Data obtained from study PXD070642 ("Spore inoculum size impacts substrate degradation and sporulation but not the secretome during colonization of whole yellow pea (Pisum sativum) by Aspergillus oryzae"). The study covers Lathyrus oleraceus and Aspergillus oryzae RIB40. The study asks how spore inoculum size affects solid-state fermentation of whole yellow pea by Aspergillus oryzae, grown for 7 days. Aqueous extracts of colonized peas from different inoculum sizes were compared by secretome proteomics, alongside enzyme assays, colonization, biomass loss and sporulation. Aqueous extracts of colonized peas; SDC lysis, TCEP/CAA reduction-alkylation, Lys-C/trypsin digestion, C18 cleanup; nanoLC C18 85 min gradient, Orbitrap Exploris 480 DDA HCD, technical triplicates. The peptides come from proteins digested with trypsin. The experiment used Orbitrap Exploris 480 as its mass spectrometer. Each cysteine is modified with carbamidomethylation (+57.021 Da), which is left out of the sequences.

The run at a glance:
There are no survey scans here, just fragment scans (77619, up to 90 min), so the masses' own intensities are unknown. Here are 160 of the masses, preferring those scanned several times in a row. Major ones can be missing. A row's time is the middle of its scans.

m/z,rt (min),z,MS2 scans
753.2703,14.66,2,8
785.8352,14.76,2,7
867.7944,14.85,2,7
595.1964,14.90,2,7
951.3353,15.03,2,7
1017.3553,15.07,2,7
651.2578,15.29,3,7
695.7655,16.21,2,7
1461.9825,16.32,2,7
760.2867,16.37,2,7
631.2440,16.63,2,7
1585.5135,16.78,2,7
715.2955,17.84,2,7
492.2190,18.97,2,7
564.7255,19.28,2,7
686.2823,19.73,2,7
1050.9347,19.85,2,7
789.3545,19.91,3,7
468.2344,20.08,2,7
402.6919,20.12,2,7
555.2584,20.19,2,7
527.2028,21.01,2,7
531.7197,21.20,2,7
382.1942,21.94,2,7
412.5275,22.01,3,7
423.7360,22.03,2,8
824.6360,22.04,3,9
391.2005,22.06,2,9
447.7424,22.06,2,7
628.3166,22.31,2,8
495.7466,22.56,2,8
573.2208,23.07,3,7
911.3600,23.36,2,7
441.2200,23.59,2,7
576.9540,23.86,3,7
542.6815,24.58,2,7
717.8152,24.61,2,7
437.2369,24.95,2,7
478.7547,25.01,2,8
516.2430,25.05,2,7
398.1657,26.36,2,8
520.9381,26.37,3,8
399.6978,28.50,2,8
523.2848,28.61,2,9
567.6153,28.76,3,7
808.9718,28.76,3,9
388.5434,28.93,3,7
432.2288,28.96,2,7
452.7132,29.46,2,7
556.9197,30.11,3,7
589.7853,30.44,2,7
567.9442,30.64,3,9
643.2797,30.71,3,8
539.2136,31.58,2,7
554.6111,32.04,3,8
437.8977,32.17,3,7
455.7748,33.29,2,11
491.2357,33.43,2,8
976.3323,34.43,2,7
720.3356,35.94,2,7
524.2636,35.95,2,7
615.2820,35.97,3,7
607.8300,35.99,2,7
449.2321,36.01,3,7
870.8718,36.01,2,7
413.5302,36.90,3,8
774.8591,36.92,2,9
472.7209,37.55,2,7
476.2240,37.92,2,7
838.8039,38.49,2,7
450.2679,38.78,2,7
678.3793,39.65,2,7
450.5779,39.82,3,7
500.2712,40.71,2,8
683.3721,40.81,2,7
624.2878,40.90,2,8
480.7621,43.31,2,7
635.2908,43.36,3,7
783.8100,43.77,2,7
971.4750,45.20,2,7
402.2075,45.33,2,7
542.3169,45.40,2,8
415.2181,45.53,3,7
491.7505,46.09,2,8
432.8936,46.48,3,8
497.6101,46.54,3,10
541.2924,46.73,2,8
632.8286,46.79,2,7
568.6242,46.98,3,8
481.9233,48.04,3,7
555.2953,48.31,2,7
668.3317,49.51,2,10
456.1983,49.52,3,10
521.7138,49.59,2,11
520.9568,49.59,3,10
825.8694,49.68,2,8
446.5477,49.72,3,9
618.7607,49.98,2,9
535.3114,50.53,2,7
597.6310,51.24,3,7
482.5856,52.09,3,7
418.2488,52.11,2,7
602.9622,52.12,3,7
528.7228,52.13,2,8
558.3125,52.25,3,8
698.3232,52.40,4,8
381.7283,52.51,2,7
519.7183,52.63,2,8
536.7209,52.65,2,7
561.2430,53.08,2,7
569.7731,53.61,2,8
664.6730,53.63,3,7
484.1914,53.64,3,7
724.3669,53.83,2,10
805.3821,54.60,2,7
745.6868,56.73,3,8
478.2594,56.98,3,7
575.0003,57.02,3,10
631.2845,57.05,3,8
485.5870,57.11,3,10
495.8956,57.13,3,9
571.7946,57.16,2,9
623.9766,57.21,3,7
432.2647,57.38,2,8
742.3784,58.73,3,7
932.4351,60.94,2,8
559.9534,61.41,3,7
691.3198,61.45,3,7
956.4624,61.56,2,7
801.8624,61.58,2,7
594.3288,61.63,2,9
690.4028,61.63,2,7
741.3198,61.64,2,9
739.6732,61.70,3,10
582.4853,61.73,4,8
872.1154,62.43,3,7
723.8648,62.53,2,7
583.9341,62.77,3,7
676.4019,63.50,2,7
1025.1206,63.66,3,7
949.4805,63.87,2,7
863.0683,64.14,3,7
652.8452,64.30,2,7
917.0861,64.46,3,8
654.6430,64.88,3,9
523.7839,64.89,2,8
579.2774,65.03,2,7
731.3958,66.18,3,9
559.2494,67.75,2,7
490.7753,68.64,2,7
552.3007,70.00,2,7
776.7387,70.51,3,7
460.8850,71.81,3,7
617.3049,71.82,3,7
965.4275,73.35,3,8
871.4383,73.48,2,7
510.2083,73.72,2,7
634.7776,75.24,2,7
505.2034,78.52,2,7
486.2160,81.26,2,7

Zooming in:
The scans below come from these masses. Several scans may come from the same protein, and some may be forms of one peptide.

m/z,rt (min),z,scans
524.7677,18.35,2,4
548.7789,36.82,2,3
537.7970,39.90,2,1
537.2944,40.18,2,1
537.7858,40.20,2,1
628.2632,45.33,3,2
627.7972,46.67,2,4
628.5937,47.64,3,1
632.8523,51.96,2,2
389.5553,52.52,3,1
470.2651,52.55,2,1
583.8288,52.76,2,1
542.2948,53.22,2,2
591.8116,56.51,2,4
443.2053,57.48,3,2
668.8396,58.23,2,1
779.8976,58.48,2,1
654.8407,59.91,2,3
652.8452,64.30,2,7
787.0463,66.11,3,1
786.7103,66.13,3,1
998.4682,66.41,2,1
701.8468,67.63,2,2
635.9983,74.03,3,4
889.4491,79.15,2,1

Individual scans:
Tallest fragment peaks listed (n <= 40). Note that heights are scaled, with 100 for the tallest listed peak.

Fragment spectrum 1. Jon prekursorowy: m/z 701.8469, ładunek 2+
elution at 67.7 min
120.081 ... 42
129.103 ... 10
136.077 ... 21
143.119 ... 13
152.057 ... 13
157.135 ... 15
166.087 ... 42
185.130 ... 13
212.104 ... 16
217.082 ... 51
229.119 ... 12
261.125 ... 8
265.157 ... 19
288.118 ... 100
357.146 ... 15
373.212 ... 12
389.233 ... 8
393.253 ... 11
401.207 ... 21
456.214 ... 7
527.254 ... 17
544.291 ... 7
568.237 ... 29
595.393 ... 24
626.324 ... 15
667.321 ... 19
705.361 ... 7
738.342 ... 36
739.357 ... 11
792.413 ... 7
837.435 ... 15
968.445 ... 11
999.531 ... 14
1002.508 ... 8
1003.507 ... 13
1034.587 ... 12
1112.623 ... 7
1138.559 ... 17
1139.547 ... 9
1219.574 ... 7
Annotation: 288.118 = b3; 217.082 = b2; 166.087 = y1; 120.081 = imm. F; 401.207 = b4; 265.157 = y2; 1138.559 = b12; 527.254 = internal-PSGDVA; 212.104 = internal-PN; 157.135 = internal-AI-CO; 357.146 = internal-PSGD; 185.130 = internal-AI; 373.212 = a4; 968.445 = b10; 1002.508 = y10; 1219.574 = b13-H2O; 456.214 = internal-PSGDV
Likeliest peptide: SEAIPNPSGDVAVF - 85%; else other - 15%
From: Dipeptidyl-peptidase 5 (AO090011000795-A, Q9Y8E3)

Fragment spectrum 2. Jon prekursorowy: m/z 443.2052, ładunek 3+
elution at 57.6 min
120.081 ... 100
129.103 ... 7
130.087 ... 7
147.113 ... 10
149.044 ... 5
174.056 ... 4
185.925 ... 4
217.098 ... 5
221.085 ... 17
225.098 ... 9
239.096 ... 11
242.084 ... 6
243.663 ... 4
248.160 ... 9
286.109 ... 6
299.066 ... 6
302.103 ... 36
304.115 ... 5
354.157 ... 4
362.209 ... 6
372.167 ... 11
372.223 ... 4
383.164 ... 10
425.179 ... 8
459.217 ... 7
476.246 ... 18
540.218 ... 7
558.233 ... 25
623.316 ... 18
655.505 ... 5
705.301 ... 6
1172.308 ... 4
Annotation: 120.081 = imm. F; 558.233 = b5; 476.246 = y4; 623.316 = y5; 372.167 = b3; 147.113 = y1; 225.098 = b2; 248.160 = y2; 540.218 = b5-H2O; 459.217 = y4-NH3; 129.103 = y1-H2O; 130.087 = y1-NH3; 362.209 = y3; 705.301 = b6; 354.157 = b3-H2O
Likeliest peptide: HSFADFFNNTK - 99%
From: DNA, SC005 (AO090005000327, Q2USR1)

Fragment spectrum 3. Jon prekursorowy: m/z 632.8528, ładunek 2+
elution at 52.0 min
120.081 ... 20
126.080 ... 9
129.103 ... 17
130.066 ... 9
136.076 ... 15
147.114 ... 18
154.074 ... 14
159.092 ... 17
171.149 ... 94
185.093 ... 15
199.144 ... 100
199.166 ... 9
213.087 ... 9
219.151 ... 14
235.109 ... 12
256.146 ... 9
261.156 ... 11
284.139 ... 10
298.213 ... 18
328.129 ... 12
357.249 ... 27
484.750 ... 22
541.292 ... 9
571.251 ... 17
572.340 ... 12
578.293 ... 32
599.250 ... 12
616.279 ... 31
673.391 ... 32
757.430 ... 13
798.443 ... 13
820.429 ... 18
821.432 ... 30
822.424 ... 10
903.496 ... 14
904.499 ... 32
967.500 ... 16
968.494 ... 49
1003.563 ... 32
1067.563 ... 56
Annotation: 199.144 = b2; 171.149 = a2; 673.391 = y7; 821.432 = b8; 357.249 = y3; 120.081 = imm. F; 820.429 = y8; 298.213 = b3; 147.114 = y1; 129.103 = y1-H2O; 967.500 = y9; 185.093 = internal-SP; 903.496 = y9-CH4SO; 757.430 = b8-CH4SO; 572.340 = y6
Likeliest peptide: VVVFM(+15.99)TGASPLK - 99%
From: DNA, SC005 (AO090005000327, Q2USR1)

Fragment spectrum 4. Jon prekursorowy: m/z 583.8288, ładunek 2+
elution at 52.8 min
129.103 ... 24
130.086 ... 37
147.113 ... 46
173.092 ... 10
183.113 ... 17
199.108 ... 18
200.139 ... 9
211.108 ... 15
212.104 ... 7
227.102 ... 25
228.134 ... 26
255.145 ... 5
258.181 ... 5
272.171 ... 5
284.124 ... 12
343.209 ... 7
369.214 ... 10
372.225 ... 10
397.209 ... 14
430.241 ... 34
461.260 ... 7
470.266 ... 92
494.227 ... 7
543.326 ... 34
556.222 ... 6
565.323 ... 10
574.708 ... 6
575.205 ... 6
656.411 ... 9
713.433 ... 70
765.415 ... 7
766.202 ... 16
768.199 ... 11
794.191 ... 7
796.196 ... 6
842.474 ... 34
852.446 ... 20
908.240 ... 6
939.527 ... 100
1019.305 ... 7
Annotation: 939.527 = y9; 470.266 = y9(2+); 713.433 = y7; 842.474 = y8; 430.241 = y4; 543.326 = y5; 228.134 = b2; 227.102 = internal-PE; 199.108 = internal-PE-CO; 211.108 = b2-NH3; 397.209 = internal-PEGL; 284.124 = internal-PEG; 369.214 = internal-ISAP; 656.411 = y6; 200.139 = a2; 494.227 = b5-NH3; 343.209 = y3; 212.104 = internal-NP; 461.260 = y9-H2O(2+); 255.145 = y2-NH3; 272.171 = y2
Likeliest peptide: LNPEGLISAPR - 99%
From: Dipeptidyl-peptidase 5 (AO090011000795-A, Q9Y8E3)

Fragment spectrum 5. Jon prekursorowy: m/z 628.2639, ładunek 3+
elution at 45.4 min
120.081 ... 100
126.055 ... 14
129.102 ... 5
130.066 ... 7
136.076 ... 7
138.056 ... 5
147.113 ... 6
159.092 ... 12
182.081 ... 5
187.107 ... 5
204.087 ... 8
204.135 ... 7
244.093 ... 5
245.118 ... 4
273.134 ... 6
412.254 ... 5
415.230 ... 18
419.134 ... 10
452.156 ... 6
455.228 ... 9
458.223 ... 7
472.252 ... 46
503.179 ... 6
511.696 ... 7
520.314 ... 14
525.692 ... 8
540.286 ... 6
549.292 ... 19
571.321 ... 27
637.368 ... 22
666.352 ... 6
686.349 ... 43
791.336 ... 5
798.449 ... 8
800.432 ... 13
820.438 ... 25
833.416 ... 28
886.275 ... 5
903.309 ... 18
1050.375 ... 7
Annotation: 120.081 = imm. F; 472.252 = y5; 686.349 = y7; 833.416 = y8; 571.321 = y6; 903.309 = b7; 415.230 = y4; 455.228 = y5-NH3; 525.692 = b8(2+); 204.135 = y2; 1050.375 = b8; 452.156 = b7(2+); 147.113 = y1; 244.093 = b2; 129.102 = y1-H2O; 187.107 = y2-NH3; 886.275 = b7-NH3
Likeliest peptide: NEM(+15.99)HTCNFFDVGPNGK - 99%
From: DNA, SC005 (AO090005000327, Q2USR1)

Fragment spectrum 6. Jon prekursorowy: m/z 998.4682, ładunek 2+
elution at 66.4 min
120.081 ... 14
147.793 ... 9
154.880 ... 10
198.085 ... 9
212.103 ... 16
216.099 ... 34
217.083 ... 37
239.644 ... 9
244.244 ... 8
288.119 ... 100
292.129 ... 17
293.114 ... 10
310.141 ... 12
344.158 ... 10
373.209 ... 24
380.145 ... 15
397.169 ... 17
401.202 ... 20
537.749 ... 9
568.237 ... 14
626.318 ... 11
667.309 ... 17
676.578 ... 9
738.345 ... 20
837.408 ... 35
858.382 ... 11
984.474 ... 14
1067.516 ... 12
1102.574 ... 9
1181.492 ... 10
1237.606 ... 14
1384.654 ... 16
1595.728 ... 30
Against scan 1, this peptide measures about 593.24 Da heavier. Shared peaks include scan 1's b2, b3 and b4. Moved by the same mass: that scan's y10 to 1595.728 (y15 here).
Annotation: 288.119 = b3; 217.083 = b2; 216.099 = internal-SQ; 1595.728 = y15; 373.209 = a4; 401.202 = b4; 397.169 = y3; 292.129 = y2-H2O; 1384.654 = b14; 212.103 = internal-PN; 380.145 = y3-NH3; 568.237 = internal-PNPSGD; 120.081 = imm. F; 1237.606 = b13; 1067.516 = b11; 310.141 = y2; 293.114 = y2-NH3; 344.158 = internal-QSQ; 198.085 = internal-SQ-H2O
Likeliest peptide: SEAIPNPSGDVAVFSQSQY - 90%
From: Dipeptidyl-peptidase 5 (AO090011000795-A, Q9Y8E3)

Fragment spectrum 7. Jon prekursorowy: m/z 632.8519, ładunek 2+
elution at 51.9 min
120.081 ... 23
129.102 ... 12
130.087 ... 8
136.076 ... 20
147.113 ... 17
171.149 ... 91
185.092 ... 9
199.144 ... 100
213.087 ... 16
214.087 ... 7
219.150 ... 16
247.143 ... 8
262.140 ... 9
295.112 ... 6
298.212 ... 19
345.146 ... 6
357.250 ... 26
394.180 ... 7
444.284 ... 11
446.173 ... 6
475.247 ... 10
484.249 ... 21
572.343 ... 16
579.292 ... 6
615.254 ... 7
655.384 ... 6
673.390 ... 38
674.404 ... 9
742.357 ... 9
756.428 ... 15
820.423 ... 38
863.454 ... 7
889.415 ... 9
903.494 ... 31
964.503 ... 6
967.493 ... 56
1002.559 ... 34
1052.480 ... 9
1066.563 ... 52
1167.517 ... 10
The same precursor as scan 3 and at about the same time. The peaks in common include scan 3's b2, b3, y1, y3, y6, y7, y8 and y9.
Annotation: 199.144 = b2; 171.149 = a2; 967.493 = y9; 1066.563 = y10; 673.390 = y7; 820.423 = y8; 1002.559 = y10-CH4SO; 903.494 = y9-CH4SO; 357.250 = y3; 120.081 = imm. F; 484.249 = y9(2+); 298.212 = b3; 147.113 = y1; 572.343 = y6; 219.150 = internal-VF-CO; 756.428 = y8-CH4SO; 129.102 = y1-H2O; 444.284 = y4; 475.247 = y9-H2O(2+); 185.092 = internal-SP; 247.143 = internal-VF; 130.087 = y1-NH3; 394.180 = internal-VFM(+15.99); 655.384 = y7-H2O; 295.112 = internal-FM(+15.99)
Likeliest peptide: VVVFM(+15.99)TGASPLK - 99%
From: DNA, SC005 (AO090005000327, Q2USR1)

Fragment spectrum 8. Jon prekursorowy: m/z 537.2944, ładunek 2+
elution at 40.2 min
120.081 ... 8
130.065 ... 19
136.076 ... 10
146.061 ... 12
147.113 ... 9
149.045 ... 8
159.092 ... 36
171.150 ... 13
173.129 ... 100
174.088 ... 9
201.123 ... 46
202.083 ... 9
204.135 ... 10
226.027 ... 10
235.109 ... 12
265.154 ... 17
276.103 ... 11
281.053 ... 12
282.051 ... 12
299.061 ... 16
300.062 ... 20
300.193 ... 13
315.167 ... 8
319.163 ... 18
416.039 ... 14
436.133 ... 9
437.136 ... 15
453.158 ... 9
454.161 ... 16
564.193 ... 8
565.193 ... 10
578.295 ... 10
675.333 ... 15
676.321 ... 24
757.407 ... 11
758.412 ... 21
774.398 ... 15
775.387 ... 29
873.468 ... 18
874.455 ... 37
Annotation: 173.129 = a2; 201.123 = b2; 873.468 = y8; 675.333 = y6; 774.398 = y7; 300.193 = b3; 204.135 = y2; 147.113 = y1
Likeliest peptide: SIVVDEINGK - 85%; else other - 15%
From: DNA, SC005 (AO090005000327, Q2USR1)

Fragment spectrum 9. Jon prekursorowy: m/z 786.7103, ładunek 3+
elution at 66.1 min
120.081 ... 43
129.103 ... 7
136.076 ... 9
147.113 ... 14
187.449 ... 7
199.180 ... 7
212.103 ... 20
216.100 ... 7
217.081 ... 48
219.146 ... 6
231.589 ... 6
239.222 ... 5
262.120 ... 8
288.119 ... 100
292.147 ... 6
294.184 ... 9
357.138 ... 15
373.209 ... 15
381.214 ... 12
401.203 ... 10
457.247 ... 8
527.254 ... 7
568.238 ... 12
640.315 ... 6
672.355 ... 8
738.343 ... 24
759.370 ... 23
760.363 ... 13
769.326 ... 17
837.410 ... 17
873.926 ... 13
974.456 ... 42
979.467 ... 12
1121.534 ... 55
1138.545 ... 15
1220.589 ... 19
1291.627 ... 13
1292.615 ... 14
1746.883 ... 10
Against scan 6, this peptide measures about 362.19 Da heavier. The peaks in common include that scan's b2, b3 and b4. Moved by the same mass: scan 6's y3 to 759.370 (y6 here).
Annotation: 288.119 = b3; 1121.534 = y9; 217.081 = b2; 120.081 = imm. F; 974.456 = y8; 759.370 = y6; 212.103 = internal-PN; 1220.589 = y10; 357.138 = internal-PSGD; 1138.545 = b12; 373.209 = a4; 147.113 = y1; 873.926 = y16(2+); 1291.627 = y11; 568.238 = internal-PNPSGD; 381.214 = y3; 979.467 = y18(2+); 401.203 = b4; 294.184 = y2; 136.076 = imm. Y; 216.100 = internal-SQ; 527.254 = y4-NH3; 129.103 = y1-H2O
Likeliest peptide: SEAIPNPSGDVAVFSQSQYSFK - 99%
From: Dipeptidyl-peptidase 5 (AO090011000795-A, Q9Y8E3)

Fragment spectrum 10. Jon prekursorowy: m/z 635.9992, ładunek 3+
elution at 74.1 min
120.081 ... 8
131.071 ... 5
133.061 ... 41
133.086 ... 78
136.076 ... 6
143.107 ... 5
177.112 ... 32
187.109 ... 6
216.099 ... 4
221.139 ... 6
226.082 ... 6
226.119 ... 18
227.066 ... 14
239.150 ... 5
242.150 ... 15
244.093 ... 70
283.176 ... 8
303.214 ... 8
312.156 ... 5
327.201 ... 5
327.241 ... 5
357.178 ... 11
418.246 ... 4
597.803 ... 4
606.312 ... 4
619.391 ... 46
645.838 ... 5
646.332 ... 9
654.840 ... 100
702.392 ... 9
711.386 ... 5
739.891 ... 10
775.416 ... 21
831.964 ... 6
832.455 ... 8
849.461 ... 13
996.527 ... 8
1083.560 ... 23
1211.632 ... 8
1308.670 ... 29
Annotation: 654.840 = y11(2+); 244.093 = b2; 1308.670 = y11; 1083.560 = y9; 775.416 = y14(2+); 226.119 = internal-PQ; 242.150 = internal-QL; 227.066 = b2-NH3; 849.461 = y7; 357.178 = b3; 739.891 = y13(2+); 702.392 = y6; 646.332 = y11-NH3(2+); 120.081 = imm. F; 996.527 = y8; 1211.632 = y10; 303.214 = y2; 831.964 = y15(2+); 226.082 = b2-H2O; 645.838 = y11-H2O(2+); 711.386 = y12(2+); 606.312 = y10(2+); 216.099 = a2; 418.246 = y3; 597.803 = y10-NH3(2+)
Likeliest peptide: DQLAGLPQSFFNAVDRK - 99%
From: DNA, SC005 (AO090005000327, Q2USR1)

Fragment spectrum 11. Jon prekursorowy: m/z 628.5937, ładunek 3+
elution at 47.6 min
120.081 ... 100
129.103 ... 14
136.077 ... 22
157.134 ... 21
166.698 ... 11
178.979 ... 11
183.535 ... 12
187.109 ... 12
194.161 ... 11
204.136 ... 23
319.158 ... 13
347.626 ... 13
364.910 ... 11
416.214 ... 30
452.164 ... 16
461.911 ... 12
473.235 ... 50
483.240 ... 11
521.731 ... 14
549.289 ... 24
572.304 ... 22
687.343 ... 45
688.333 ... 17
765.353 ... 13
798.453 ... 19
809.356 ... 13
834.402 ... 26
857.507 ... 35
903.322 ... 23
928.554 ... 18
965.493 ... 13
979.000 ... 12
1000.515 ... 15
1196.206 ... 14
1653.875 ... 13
Compared with scan 5, the neutral mass is about 0.99 Da heavier. The peaks in common include scan 5's b7, b7(2+) and y2. Shifted by that mass: that scan's y4 to 416.214, y5 to 473.235, y6 to 572.304, y7 to 687.343, y8 to 834.402.
Annotation: 120.081 = imm. F; 473.235 = y5; 687.343 = y7; 416.214 = y4; 834.402 = y8; 204.136 = y2; 903.322 = b7; 572.304 = y6; 452.164 = b7(2+); 129.103 = y1-H2O; 319.158 = y3; 187.109 = y2-NH3
Likeliest peptide: NEM(+15.99)HTCNFFDVGPN(+0.98)GK - 95%
From: DNA, SC005 (AO090005000327, Q2USR1)

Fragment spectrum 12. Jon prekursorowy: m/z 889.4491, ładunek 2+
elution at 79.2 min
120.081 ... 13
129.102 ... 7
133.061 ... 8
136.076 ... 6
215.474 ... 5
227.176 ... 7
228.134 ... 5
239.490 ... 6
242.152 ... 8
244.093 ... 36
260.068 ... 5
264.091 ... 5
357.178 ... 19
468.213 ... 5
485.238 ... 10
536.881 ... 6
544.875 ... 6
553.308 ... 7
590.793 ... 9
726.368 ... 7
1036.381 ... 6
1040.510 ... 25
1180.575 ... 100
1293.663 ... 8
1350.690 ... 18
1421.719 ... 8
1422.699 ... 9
Relative to scan 10, the neutral mass is about 128.09 Da lighter. Recurring here: scan 10's b2 and b3. Shifted by that mass, divided by the ion's charge: scan 10's y11 to 1180.575 (y10 here), y11(2+) to 590.793 (y10(2+) here).
Annotation: 1180.575 = y10; 244.093 = b2; 1040.510 = b10-NH3; 357.178 = b3; 1350.690 = y12; 120.081 = imm. F; 485.238 = b5; 590.793 = y10(2+); 1421.719 = y13; 242.152 = internal-QL; 1293.663 = y11; 468.213 = b5-NH3
Likeliest peptide: DQLAGLPQSFFNAVDR - 90%
From: DNA, SC005 (AO090005000327, Q2USR1)

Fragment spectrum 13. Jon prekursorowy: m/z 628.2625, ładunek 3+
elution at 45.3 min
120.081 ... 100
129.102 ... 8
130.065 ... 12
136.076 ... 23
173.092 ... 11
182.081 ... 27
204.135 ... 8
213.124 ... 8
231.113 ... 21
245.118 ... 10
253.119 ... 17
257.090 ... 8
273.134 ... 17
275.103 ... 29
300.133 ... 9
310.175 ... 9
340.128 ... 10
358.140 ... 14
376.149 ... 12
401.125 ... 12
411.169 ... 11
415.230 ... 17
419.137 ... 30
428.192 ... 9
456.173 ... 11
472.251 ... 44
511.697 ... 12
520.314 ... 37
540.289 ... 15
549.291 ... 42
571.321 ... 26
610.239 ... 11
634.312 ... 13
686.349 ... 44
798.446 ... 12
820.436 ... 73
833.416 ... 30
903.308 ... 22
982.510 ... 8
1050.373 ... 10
The same precursor as scan 5 and at about the same time. Recurring here: that scan's b7, b8, y2, y4, y5, y6, y7 and y8.
Annotation: 120.081 = imm. F; 686.349 = y7; 472.251 = y5; 833.416 = y8; 571.321 = y6; 903.308 = b7; 415.230 = y4; 1050.373 = b8; 204.135 = y2; 129.102 = y1-H2O
Likeliest peptide: NEM(+15.99)HTCNFFDVGPNGK - 90%
From: DNA, SC005 (AO090005000327, Q2USR1)

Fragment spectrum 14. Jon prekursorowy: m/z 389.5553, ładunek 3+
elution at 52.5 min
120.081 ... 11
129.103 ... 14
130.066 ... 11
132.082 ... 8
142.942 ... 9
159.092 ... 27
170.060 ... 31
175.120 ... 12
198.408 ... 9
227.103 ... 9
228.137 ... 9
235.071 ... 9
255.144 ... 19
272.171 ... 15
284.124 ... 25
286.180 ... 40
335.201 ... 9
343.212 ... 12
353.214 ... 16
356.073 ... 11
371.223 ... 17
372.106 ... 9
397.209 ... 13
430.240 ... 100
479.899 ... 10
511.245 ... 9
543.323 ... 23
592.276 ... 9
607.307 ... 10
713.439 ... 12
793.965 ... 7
Same neutral mass as scan 4, in a different charge state and at about the same time. Recurring here: that scan's b2, y2, y3, y4, y5 and y7.
Annotation: 430.240 = y4; 284.124 = internal-PEG; 543.323 = y5; 255.144 = y2-NH3; 272.171 = y2; 397.209 = internal-PEGL; 343.212 = y3; 175.120 = y1; 713.439 = y7; 607.307 = b6-NH3; 228.137 = b2; 227.103 = internal-PE; 511.245 = b5
Likeliest peptide: LNPEGLISAPR - 99%
From: Dipeptidyl-peptidase 5 (AO090011000795-A, Q9Y8E3)

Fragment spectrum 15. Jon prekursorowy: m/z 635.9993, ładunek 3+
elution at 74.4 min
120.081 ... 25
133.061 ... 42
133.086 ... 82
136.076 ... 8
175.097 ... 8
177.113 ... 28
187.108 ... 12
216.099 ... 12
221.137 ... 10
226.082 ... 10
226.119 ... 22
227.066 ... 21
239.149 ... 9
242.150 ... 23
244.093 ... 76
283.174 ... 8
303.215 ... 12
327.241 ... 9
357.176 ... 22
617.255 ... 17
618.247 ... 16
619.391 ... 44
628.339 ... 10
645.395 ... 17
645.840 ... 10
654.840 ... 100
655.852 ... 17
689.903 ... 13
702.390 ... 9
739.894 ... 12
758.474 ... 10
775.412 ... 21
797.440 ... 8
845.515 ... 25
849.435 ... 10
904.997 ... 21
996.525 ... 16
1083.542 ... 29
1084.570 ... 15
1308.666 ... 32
Same precursor as scan 10 and at about the same time. Shared peaks include scan 10's b3, y2, y6, y8, y11, y11(2+), y13(2+) and y14(2+).
Annotation: 654.840 = y11(2+); 244.093 = b2; 1308.666 = y11; 120.081 = imm. F; 242.150 = internal-QL; 357.176 = b3; 226.119 = internal-PQ; 227.066 = b2-NH3; 775.412 = y14(2+); 996.525 = y8; 303.215 = y2; 216.099 = a2; 739.894 = y13(2+); 645.840 = y11-H2O(2+); 226.082 = b2-H2O; 702.390 = y6
Likeliest peptide: DQLAGLPQSFFNAVDRK - 99%
From: DNA, SC005 (AO090005000327, Q2USR1)

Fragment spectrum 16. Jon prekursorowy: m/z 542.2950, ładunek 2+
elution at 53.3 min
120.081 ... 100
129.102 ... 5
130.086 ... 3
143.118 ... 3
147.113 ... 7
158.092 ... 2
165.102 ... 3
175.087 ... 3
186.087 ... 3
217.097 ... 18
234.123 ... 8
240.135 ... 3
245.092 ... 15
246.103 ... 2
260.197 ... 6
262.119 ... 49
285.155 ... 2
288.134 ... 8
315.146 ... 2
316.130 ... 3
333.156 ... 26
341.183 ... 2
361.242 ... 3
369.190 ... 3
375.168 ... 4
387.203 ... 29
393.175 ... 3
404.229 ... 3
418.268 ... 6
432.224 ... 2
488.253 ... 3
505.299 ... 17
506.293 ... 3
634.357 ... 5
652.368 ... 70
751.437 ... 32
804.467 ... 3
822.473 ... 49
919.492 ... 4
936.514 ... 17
Annotation: 120.081 = imm. F; 652.368 = y6; 262.119 = b2; 822.473 = y8; 751.437 = y7; 333.156 = b3; 936.514 = y9; 505.299 = y5; 245.092 = b2-NH3; 234.123 = a2; 147.113 = y1; 260.197 = y2; 418.268 = y4; 634.357 = y6-H2O; 129.102 = y1-H2O; 919.492 = y9-NH3; 361.242 = y3; 186.087 = internal-NA; 804.467 = y8-H2O; 393.175 = internal-FSGT; 316.130 = b3-NH3; 130.086 = y1-NH3; 404.229 = a4; 158.092 = internal-NA-CO; 285.155 = internal-NAV; 315.146 = b3-H2O; 432.224 = b4
Likeliest peptide: FNAVFSGTLK - 99%
From: Dipeptidyl-peptidase 5 (AO090011000795-A, Q9Y8E3)

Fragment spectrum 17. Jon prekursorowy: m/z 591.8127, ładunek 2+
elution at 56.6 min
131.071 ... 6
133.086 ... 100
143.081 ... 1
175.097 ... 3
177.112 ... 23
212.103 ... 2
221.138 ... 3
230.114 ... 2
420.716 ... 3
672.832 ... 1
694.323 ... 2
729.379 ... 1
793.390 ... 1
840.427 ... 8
Annotation: 840.427 = y8; 420.716 = y8(2+); 230.114 = b3; 212.103 = b3-H2O; 143.081 = b2
Likeliest peptide: AASLPASFSGFK - 90%
From: Dipeptidyl-peptidase 5 (AO090011000795-A, Q9Y8E3)

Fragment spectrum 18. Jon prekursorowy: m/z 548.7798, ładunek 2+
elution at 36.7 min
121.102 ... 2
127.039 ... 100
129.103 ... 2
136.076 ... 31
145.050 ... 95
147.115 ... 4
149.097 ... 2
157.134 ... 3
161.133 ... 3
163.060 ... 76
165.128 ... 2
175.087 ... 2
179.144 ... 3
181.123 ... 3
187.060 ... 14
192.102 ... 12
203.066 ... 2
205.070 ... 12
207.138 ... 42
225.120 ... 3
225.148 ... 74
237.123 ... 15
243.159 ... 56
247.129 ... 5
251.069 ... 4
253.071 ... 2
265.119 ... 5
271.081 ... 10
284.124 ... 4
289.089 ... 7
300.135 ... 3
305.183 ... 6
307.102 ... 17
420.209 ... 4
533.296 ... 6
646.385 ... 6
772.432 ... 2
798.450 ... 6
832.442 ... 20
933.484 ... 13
Annotation: 136.076 = imm. Y; 832.442 = y8; 237.123 = a2; 933.484 = y9; 646.385 = y6; 305.183 = y3; 533.296 = y5; 265.119 = b2; 420.209 = y4; 147.115 = y1; 129.103 = y1-H2O
Likeliest peptide: YTGELLDGTK - 99%
From: DNA, SC005 (AO090005000327, Q2USR1)

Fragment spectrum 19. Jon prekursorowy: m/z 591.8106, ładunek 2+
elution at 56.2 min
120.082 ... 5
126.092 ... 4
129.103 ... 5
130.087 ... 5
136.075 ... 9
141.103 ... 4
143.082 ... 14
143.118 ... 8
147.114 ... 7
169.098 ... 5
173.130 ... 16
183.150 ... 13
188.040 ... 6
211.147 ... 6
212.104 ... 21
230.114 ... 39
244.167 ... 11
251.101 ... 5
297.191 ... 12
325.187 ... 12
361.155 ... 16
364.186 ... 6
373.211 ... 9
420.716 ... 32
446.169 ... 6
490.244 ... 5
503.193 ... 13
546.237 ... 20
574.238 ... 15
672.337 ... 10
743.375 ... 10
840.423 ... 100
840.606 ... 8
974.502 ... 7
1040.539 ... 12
Same precursor as scan 17 and at about the same time. Shared peaks include that scan's b2, b3, y8 and y8(2+).
Annotation: 840.423 = y8; 230.114 = b3; 420.716 = y8(2+); 212.104 = b3-H2O; 143.082 = b2; 1040.539 = y10; 325.187 = b4-H2O; 672.337 = y6; 743.375 = y7; 147.114 = y1; 130.087 = y1-NH3; 129.103 = y1-H2O; 169.098 = internal-PA; 120.082 = imm. F; 141.103 = internal-PA-CO
Likeliest peptide: AASLPASFSGFK - 99%
From: Dipeptidyl-peptidase 5 (AO090011000795-A, Q9Y8E3)

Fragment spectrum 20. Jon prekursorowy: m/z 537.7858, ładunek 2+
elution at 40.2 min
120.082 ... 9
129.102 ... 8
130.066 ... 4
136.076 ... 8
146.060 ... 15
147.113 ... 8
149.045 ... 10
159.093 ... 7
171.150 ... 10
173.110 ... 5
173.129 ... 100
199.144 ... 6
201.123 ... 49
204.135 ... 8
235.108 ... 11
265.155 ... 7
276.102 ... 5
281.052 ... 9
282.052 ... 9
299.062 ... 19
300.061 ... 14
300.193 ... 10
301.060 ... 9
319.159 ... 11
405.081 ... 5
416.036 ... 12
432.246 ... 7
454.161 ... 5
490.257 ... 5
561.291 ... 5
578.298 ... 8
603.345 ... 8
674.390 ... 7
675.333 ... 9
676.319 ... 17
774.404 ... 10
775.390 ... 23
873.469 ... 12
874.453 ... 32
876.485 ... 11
Relative to scan 8, this peptide measures about 0.98 Da heavier. The peaks in common include scan 8's b2, b3, y1 and y2. Moved by the same mass: scan 8's y6 to 676.319, y7 to 775.390, y8 to 874.453.
Annotation: 173.129 = a2; 201.123 = b2; 874.453 = y8; 775.390 = y7; 676.319 = y6; 319.159 = y3; 300.193 = b3; 171.150 = internal-VV-CO; 147.113 = y1; 129.102 = y1-H2O; 204.135 = y2; 432.246 = y4; 199.144 = internal-VV; 561.291 = y5
Likeliest peptide: SIVVDEIN(+0.98)GK - 98%
From: DNA, SC005 (AO090005000327, Q2USR1)

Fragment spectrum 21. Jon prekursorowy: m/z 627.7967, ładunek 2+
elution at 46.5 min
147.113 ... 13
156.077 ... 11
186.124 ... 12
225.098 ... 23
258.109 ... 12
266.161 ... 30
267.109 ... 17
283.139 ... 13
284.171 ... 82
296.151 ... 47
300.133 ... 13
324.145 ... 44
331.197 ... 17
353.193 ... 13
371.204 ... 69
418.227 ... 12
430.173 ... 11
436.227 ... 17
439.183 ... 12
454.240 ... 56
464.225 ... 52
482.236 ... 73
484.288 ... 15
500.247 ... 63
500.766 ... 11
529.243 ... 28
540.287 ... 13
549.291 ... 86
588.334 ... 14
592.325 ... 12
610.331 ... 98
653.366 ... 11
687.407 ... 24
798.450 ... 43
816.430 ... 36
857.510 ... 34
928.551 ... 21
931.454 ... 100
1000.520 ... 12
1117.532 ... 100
Annotation: 1117.532 = y8; 931.454 = y7; 296.151 = a2; 324.145 = b2; 816.430 = y6; 653.366 = y5
Likeliest peptide: HWDYYLTTR - 99%
From: Dipeptidyl-peptidase 5 (AO090011000795-A, Q9Y8E3)

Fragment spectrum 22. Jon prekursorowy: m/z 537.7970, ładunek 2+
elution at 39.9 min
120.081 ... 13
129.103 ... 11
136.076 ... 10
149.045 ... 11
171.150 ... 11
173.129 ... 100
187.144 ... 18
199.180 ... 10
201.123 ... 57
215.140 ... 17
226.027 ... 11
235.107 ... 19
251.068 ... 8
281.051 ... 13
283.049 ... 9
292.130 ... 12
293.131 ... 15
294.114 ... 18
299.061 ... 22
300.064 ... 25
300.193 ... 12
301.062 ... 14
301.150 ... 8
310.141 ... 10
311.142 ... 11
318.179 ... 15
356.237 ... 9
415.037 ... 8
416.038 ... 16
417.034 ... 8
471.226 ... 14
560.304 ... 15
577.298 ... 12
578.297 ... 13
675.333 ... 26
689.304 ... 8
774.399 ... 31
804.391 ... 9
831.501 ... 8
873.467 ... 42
Annotation: 173.129 = a2; 201.123 = b2; 873.467 = y8; 774.399 = y7; 675.333 = y6; 318.179 = y3; 560.304 = y5; 300.193 = b3; 129.103 = y1-H2O; 301.150 = y3-NH3
Likeliest peptide: SIVVDEINGK with an M+1 precursor - 99%
From: DNA, SC005 (AO090005000327, Q2USR1)

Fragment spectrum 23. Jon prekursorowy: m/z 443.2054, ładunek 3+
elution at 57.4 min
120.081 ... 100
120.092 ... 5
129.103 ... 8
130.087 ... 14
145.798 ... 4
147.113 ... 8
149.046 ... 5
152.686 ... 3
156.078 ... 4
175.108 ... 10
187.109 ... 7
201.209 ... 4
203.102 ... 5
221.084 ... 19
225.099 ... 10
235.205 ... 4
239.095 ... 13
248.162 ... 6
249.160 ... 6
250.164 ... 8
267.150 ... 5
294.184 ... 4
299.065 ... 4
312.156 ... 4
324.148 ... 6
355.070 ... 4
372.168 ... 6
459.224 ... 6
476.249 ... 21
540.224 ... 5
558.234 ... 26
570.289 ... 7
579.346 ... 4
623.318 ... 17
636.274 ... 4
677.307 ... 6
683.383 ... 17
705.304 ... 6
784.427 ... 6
The same precursor as scan 2 and at about the same time. Recurring here: scan 2's b2, b3, b5, b6, y1, y2, y4 and y5.
Annotation: 120.081 = imm. F; 558.234 = b5; 476.249 = y4; 623.318 = y5; 130.087 = y1-NH3; 225.099 = b2; 147.113 = y1; 129.103 = y1-H2O; 248.162 = y2; 705.304 = b6; 372.168 = b3; 677.307 = a6; 459.224 = y4-NH3; 540.224 = b5-H2O
Likeliest peptide: HSFADFFNNTK - 99%
From: DNA, SC005 (AO090005000327, Q2USR1)

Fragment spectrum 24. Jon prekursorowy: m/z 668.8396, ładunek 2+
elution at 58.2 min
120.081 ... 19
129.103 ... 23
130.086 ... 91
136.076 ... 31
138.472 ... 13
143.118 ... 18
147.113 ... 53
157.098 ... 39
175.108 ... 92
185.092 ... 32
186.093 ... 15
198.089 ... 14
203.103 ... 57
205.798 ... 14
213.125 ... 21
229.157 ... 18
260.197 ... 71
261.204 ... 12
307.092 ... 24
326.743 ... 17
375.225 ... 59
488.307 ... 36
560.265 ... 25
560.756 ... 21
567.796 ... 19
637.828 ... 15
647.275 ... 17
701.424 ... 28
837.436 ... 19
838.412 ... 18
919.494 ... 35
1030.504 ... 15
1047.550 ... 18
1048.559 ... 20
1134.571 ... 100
Annotation: 1134.571 = y9; 175.108 = a2; 130.086 = y1-NH3; 260.197 = y2; 375.225 = y3; 203.103 = b2; 147.113 = y1; 488.307 = y4; 919.494 = y7; 185.092 = b2-H2O; 701.424 = y6; 129.103 = y1-H2O; 1048.559 = y8 M+1; 567.796 = y9(2+); 1047.550 = y8
Likeliest peptide: TTSQW(+31.99)NVLDLK - 90%
From: Dipeptidyl-peptidase 5 (AO090011000795-A, Q9Y8E3)

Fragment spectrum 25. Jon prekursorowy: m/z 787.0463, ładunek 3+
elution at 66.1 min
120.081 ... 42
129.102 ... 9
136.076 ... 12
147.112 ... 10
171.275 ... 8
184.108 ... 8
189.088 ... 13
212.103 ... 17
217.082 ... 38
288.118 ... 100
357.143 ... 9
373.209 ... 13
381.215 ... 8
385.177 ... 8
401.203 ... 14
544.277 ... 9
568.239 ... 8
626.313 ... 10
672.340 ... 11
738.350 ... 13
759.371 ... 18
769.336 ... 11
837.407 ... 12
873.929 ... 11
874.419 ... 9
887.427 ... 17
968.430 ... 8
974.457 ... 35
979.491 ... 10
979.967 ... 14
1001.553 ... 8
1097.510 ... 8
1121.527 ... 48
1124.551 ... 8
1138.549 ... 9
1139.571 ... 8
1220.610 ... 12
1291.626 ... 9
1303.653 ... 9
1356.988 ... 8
Annotation: 288.118 = b3; 1121.527 = y9; 120.081 = imm. F; 217.082 = b2; 974.457 = y8; 759.371 = y6; 887.427 = y7; 212.103 = internal-PN; 401.203 = b4; 189.088 = a2; 373.209 = a4; 1220.610 = y10; 136.076 = imm. Y; 672.340 = y5; 873.929 = y16(2+); 147.112 = y1; 544.277 = y4; 357.143 = internal-PSGD; 129.102 = y1-H2O; 1291.626 = y11; 1138.549 = b12; 568.239 = internal-PNPSGD; 184.108 = internal-PN-CO; 968.430 = b10; 381.215 = y3
Likeliest peptide: SEAIPNPSGDVAVFSQSQYSFK with an M+1 precursor - 98%
From: Dipeptidyl-peptidase 5 (AO090011000795-A, Q9Y8E3)

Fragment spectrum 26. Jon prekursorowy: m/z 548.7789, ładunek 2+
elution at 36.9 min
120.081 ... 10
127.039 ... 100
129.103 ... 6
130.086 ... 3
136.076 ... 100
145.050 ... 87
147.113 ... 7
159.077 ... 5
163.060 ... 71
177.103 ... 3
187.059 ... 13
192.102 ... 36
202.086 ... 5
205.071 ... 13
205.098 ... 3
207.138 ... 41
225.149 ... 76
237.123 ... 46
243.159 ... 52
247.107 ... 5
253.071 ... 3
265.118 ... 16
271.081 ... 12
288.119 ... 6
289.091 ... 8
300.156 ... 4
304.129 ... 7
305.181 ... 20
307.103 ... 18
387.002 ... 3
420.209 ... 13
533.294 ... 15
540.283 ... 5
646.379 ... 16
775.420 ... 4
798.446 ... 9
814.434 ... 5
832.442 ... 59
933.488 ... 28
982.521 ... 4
The same precursor as scan 18 and at about the same time. The peaks in common include scan 18's b2, y1, y3, y4, y5, y6, y8 and y9.
Annotation: 136.076 = imm. Y; 832.442 = y8; 237.123 = a2; 933.488 = y9; 305.181 = y3; 265.118 = b2; 646.379 = y6; 533.294 = y5; 420.209 = y4; 147.113 = y1; 304.129 = b3-H2O; 129.103 = y1-H2O; 288.119 = internal-TGE; 247.107 = b2-H2O; 814.434 = y8-H2O; 300.156 = internal-GEL; 775.420 = y7; 130.086 = y1-NH3
Likeliest peptide: YTGELLDGTK - 99%
From: DNA, SC005 (AO090005000327, Q2USR1)

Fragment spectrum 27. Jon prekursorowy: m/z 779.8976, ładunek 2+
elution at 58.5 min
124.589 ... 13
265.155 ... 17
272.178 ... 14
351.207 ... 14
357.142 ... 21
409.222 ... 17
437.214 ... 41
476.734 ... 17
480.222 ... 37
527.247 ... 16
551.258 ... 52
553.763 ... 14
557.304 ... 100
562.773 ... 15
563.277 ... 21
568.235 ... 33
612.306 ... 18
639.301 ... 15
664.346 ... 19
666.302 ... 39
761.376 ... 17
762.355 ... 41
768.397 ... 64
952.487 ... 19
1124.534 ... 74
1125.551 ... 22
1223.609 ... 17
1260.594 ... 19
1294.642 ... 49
Compared with scan 1, this peptide measures about 156.10 Da heavier. Shared peaks include scan 1's y2. Moved by the same mass: scan 1's b4 to 557.304 (b5 here), b10 to 1124.534 (b11 here), b12 to 1294.642 (b13 here).
Annotation: 557.304 = b5; 1124.534 = b11; 768.397 = b7; 1294.642 = b13; 568.235 = internal-PNPSGD; 357.142 = internal-PSGD; 952.487 = b9; 612.306 = b12(2+); 1223.609 = b12; 265.155 = y2; 527.247 = internal-PSGDVA; 562.773 = b11(2+); 553.763 = b11-H2O(2+)
Likeliest peptide: RSEAIPNPSGDVAVF - 90%
From: Dipeptidyl-peptidase 5 (AO090011000795-A, Q9Y8E3)

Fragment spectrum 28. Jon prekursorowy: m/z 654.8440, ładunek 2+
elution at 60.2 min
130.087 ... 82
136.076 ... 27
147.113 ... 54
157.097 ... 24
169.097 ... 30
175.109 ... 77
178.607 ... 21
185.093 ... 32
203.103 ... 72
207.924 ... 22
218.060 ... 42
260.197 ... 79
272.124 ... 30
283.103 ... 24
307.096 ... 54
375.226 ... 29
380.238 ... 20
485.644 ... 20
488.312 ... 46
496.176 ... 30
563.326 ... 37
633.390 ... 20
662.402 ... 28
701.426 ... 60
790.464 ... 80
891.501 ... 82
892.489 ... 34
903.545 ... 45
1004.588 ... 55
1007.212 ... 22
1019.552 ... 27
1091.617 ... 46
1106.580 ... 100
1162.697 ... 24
Against scan 24, this peptide measures about 27.99 Da lighter. Recurring here: that scan's b2, y1, y2, y3, y4 and y6. Shifted by that mass: scan 24's y7 to 891.501, y8 to 1019.552, y9 to 1106.580.
Annotation: 1106.580 = y9; 891.501 = y7; 130.087 = y1-NH3; 260.197 = y2; 175.109 = a2; 203.103 = b2; 701.426 = y6; 147.113 = y1; 488.312 = y4; 185.093 = b2-H2O; 272.124 = b3-H2O; 375.226 = y3; 1019.552 = y8
Likeliest peptide: TTSQW(+3.99)NVLDLK - 90%
From: Dipeptidyl-peptidase 5 (AO090011000795-A, Q9Y8E3)

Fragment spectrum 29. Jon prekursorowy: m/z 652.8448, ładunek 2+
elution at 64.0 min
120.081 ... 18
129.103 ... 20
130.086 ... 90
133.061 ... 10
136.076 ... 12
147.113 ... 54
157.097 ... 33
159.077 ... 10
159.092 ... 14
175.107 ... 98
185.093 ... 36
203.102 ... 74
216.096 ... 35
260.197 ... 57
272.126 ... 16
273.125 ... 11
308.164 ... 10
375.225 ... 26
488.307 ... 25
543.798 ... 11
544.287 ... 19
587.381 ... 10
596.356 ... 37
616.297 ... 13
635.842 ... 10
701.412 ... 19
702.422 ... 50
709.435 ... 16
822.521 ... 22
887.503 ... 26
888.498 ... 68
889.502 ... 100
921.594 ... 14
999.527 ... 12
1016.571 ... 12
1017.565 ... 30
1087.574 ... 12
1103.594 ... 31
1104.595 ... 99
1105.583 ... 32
Relative to scan 28, this peptide measures about 4.00 Da lighter. The peaks in common include scan 28's b2, y1, y2, y3, y4 and y6. Moved by the same mass: that scan's y7 to 887.503.
Annotation: 175.107 = a2; 130.086 = y1-NH3; 203.102 = b2; 260.197 = y2; 147.113 = y1; 185.093 = b2-H2O; 216.096 = internal-SQ; 887.503 = y7; 375.225 = y3; 488.307 = y4; 129.103 = y1-H2O; 701.412 = y6; 272.126 = b3-H2O; 159.092 = imm. W; 587.381 = y5
Likeliest peptide: TTSQWNVLDLK - 99%
From: Dipeptidyl-peptidase 5 (AO090011000795-A, Q9Y8E3)

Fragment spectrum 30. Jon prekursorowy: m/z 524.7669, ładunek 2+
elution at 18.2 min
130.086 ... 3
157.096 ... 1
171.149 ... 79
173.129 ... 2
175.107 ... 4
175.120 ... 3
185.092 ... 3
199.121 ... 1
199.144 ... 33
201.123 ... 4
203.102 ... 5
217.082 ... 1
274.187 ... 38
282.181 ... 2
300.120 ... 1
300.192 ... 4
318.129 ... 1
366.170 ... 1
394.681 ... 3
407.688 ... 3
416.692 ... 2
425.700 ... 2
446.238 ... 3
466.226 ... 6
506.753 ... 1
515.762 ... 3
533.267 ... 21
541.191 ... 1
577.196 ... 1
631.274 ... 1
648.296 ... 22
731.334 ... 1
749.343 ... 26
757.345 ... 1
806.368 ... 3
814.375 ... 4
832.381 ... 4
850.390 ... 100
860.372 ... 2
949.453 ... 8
Annotation: 850.390 = y8; 171.149 = a2; 274.187 = y2; 199.144 = b2; 749.343 = y7; 648.296 = y6; 533.267 = y5; 949.453 = y9; 466.226 = y9-H2O(2+); 203.102 = internal-TT; 832.381 = y8-H2O; 175.107 = internal-TT-CO; 201.123 = internal-VT; 300.192 = b3; 185.092 = internal-TT-H2O; 175.120 = y1; 446.238 = y4; 515.762 = prec-H2O(2+); 173.129 = internal-VT-CO; 282.181 = b3-H2O; 416.692 = y8-H2O(2+); 425.700 = y8(2+); 318.129 = internal-TTD; 300.120 = internal-TTD-H2O; 366.170 = y7-H2O(2+); 731.334 = y7-H2O; 217.082 = internal-TD; 631.274 = y6-NH3; 757.345 = b8-H2O
Likeliest peptide: VVTTDSGDVR - 99%
From: Dipeptidyl-peptidase 5 (AO090011000795-A, Q9Y8E3)

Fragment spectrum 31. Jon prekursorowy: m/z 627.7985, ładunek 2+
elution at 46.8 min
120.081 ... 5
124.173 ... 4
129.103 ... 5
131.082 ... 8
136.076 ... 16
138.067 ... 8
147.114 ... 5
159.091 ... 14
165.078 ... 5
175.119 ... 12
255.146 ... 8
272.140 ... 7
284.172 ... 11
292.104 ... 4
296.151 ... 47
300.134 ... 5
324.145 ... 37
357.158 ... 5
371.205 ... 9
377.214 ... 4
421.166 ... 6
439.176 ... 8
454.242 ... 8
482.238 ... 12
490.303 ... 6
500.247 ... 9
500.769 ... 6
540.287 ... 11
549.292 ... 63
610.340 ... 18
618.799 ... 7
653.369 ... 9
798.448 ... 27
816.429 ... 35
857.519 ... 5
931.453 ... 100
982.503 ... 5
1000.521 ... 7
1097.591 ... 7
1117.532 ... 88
Same precursor as scan 21 and at about the same time. Recurring here: scan 21's b2, y5, y6, y7 and y8.
Annotation: 931.453 = y7; 1117.532 = y8; 296.151 = a2; 324.145 = b2; 816.429 = y6; 136.076 = imm. Y; 159.091 = imm. W; 175.119 = y1; 653.369 = y5; 439.176 = b3; 618.799 = prec-H2O(2+); 421.166 = b3-H2O; 490.303 = y4; 377.214 = y3
Likeliest peptide: HWDYYLTTR - 99%
From: Dipeptidyl-peptidase 5 (AO090011000795-A, Q9Y8E3)

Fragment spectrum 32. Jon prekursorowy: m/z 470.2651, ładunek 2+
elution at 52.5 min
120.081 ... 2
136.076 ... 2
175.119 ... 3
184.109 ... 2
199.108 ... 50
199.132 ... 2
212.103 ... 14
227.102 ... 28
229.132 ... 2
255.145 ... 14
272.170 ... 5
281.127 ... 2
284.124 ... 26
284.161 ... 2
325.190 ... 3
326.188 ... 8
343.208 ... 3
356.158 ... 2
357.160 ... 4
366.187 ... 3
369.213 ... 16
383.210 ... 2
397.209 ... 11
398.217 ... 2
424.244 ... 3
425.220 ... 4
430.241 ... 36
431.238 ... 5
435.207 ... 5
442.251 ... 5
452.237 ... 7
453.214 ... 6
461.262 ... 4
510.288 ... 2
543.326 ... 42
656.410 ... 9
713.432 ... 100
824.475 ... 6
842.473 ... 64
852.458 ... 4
Against scan 4, the neutral mass is about 227.13 Da lighter. Recurring here: scan 4's y2, y3, y4, y5, y6, y7 and y8.
Annotation: 713.432 = y7; 842.473 = y8; 199.108 = a2; 543.326 = y5; 430.241 = y4; 227.102 = b2; 284.124 = b3; 369.213 = a4; 255.145 = y2-NH3; 397.209 = b4; 656.410 = y6; 272.170 = y2; 461.262 = prec-H2O(2+); 343.208 = y3; 175.119 = y1; 510.288 = b5
Likeliest peptide: PEGLISAPR - 99%
From: Dipeptidyl-peptidase 5 (AO090011000795-A, Q9Y8E3)

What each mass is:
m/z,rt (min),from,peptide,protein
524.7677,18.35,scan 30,VVTTDSGDVR,AO090011000795-A
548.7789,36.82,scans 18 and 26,YTGELLDGTK,"DNA, SC005 (Q2USR1)"
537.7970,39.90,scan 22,SIVVDEINGK with an M+1 precursor,"DNA, SC005 (Q2USR1)"
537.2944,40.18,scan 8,SIVVDEINGK,"DNA, SC005 (Q2USR1)"
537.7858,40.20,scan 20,SIVVDEIN(+0.98)GK,"DNA, SC005 (Q2USR1)"
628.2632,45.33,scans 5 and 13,NEM(+15.99)HTCNFFDVGPNGK,"DNA, SC005 (Q2USR1)"
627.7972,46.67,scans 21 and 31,HWDYYLTTR,AO090011000795-A
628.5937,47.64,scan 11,NEM(+15.99)HTCNFFDVGPN(+0.98)GK,"DNA, SC005 (Q2USR1)"
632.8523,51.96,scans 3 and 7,VVVFM(+15.99)TGASPLK,"DNA, SC005 (Q2USR1)"
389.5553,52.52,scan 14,LNPEGLISAPR,AO090011000795-A
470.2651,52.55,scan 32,PEGLISAPR,AO090011000795-A
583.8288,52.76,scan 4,LNPEGLISAPR,AO090011000795-A
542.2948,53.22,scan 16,FNAVFSGTLK,AO090011000795-A
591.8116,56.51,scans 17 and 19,AASLPASFSGFK,AO090011000795-A
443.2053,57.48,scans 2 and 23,HSFADFFNNTK,"DNA, SC005 (Q2USR1)"
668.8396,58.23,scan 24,TTSQW(+31.99)NVLDLK,AO090011000795-A
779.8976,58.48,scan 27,RSEAIPNPSGDVAVF,AO090011000795-A
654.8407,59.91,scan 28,TTSQW(+3.99)NVLDLK,AO090011000795-A
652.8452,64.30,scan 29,TTSQWNVLDLK,AO090011000795-A
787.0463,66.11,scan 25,SEAIPNPSGDVAVFSQSQYSFK with an M+1 precursor,AO090011000795-A
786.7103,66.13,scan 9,SEAIPNPSGDVAVFSQSQYSFK,AO090011000795-A
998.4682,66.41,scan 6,SEAIPNPSGDVAVFSQSQY,AO090011000795-A
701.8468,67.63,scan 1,SEAIPNPSGDVAVF,AO090011000795-A
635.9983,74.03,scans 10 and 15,DQLAGLPQSFFNAVDRK,"DNA, SC005 (Q2USR1)"
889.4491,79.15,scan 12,DQLAGLPQSFFNAVDR,"DNA, SC005 (Q2USR1)"

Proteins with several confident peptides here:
- Scans 1, 4, 6, 9, 14, 16, 17, 19, 21, 24, 25, 27, 28, 29, 30, 31 and 32: 11 peptides of Dipeptidyl-peptidase 5 (AO090011000795-A, Q9Y8E3). These scans cover residues 19-52, 56-66, 122-143 and 179-197 of its 725 residues.
- Scans 2, 3, 5, 7, 8, 10, 11, 12, 13, 15, 18, 20, 22, 23 and 26: 7 peptides of DNA, SC005 (AO090005000327, Q2USR1). These scans cover residues 12-28, 60-70, 78-87, 94-119 and 123-134 of its 134 residues.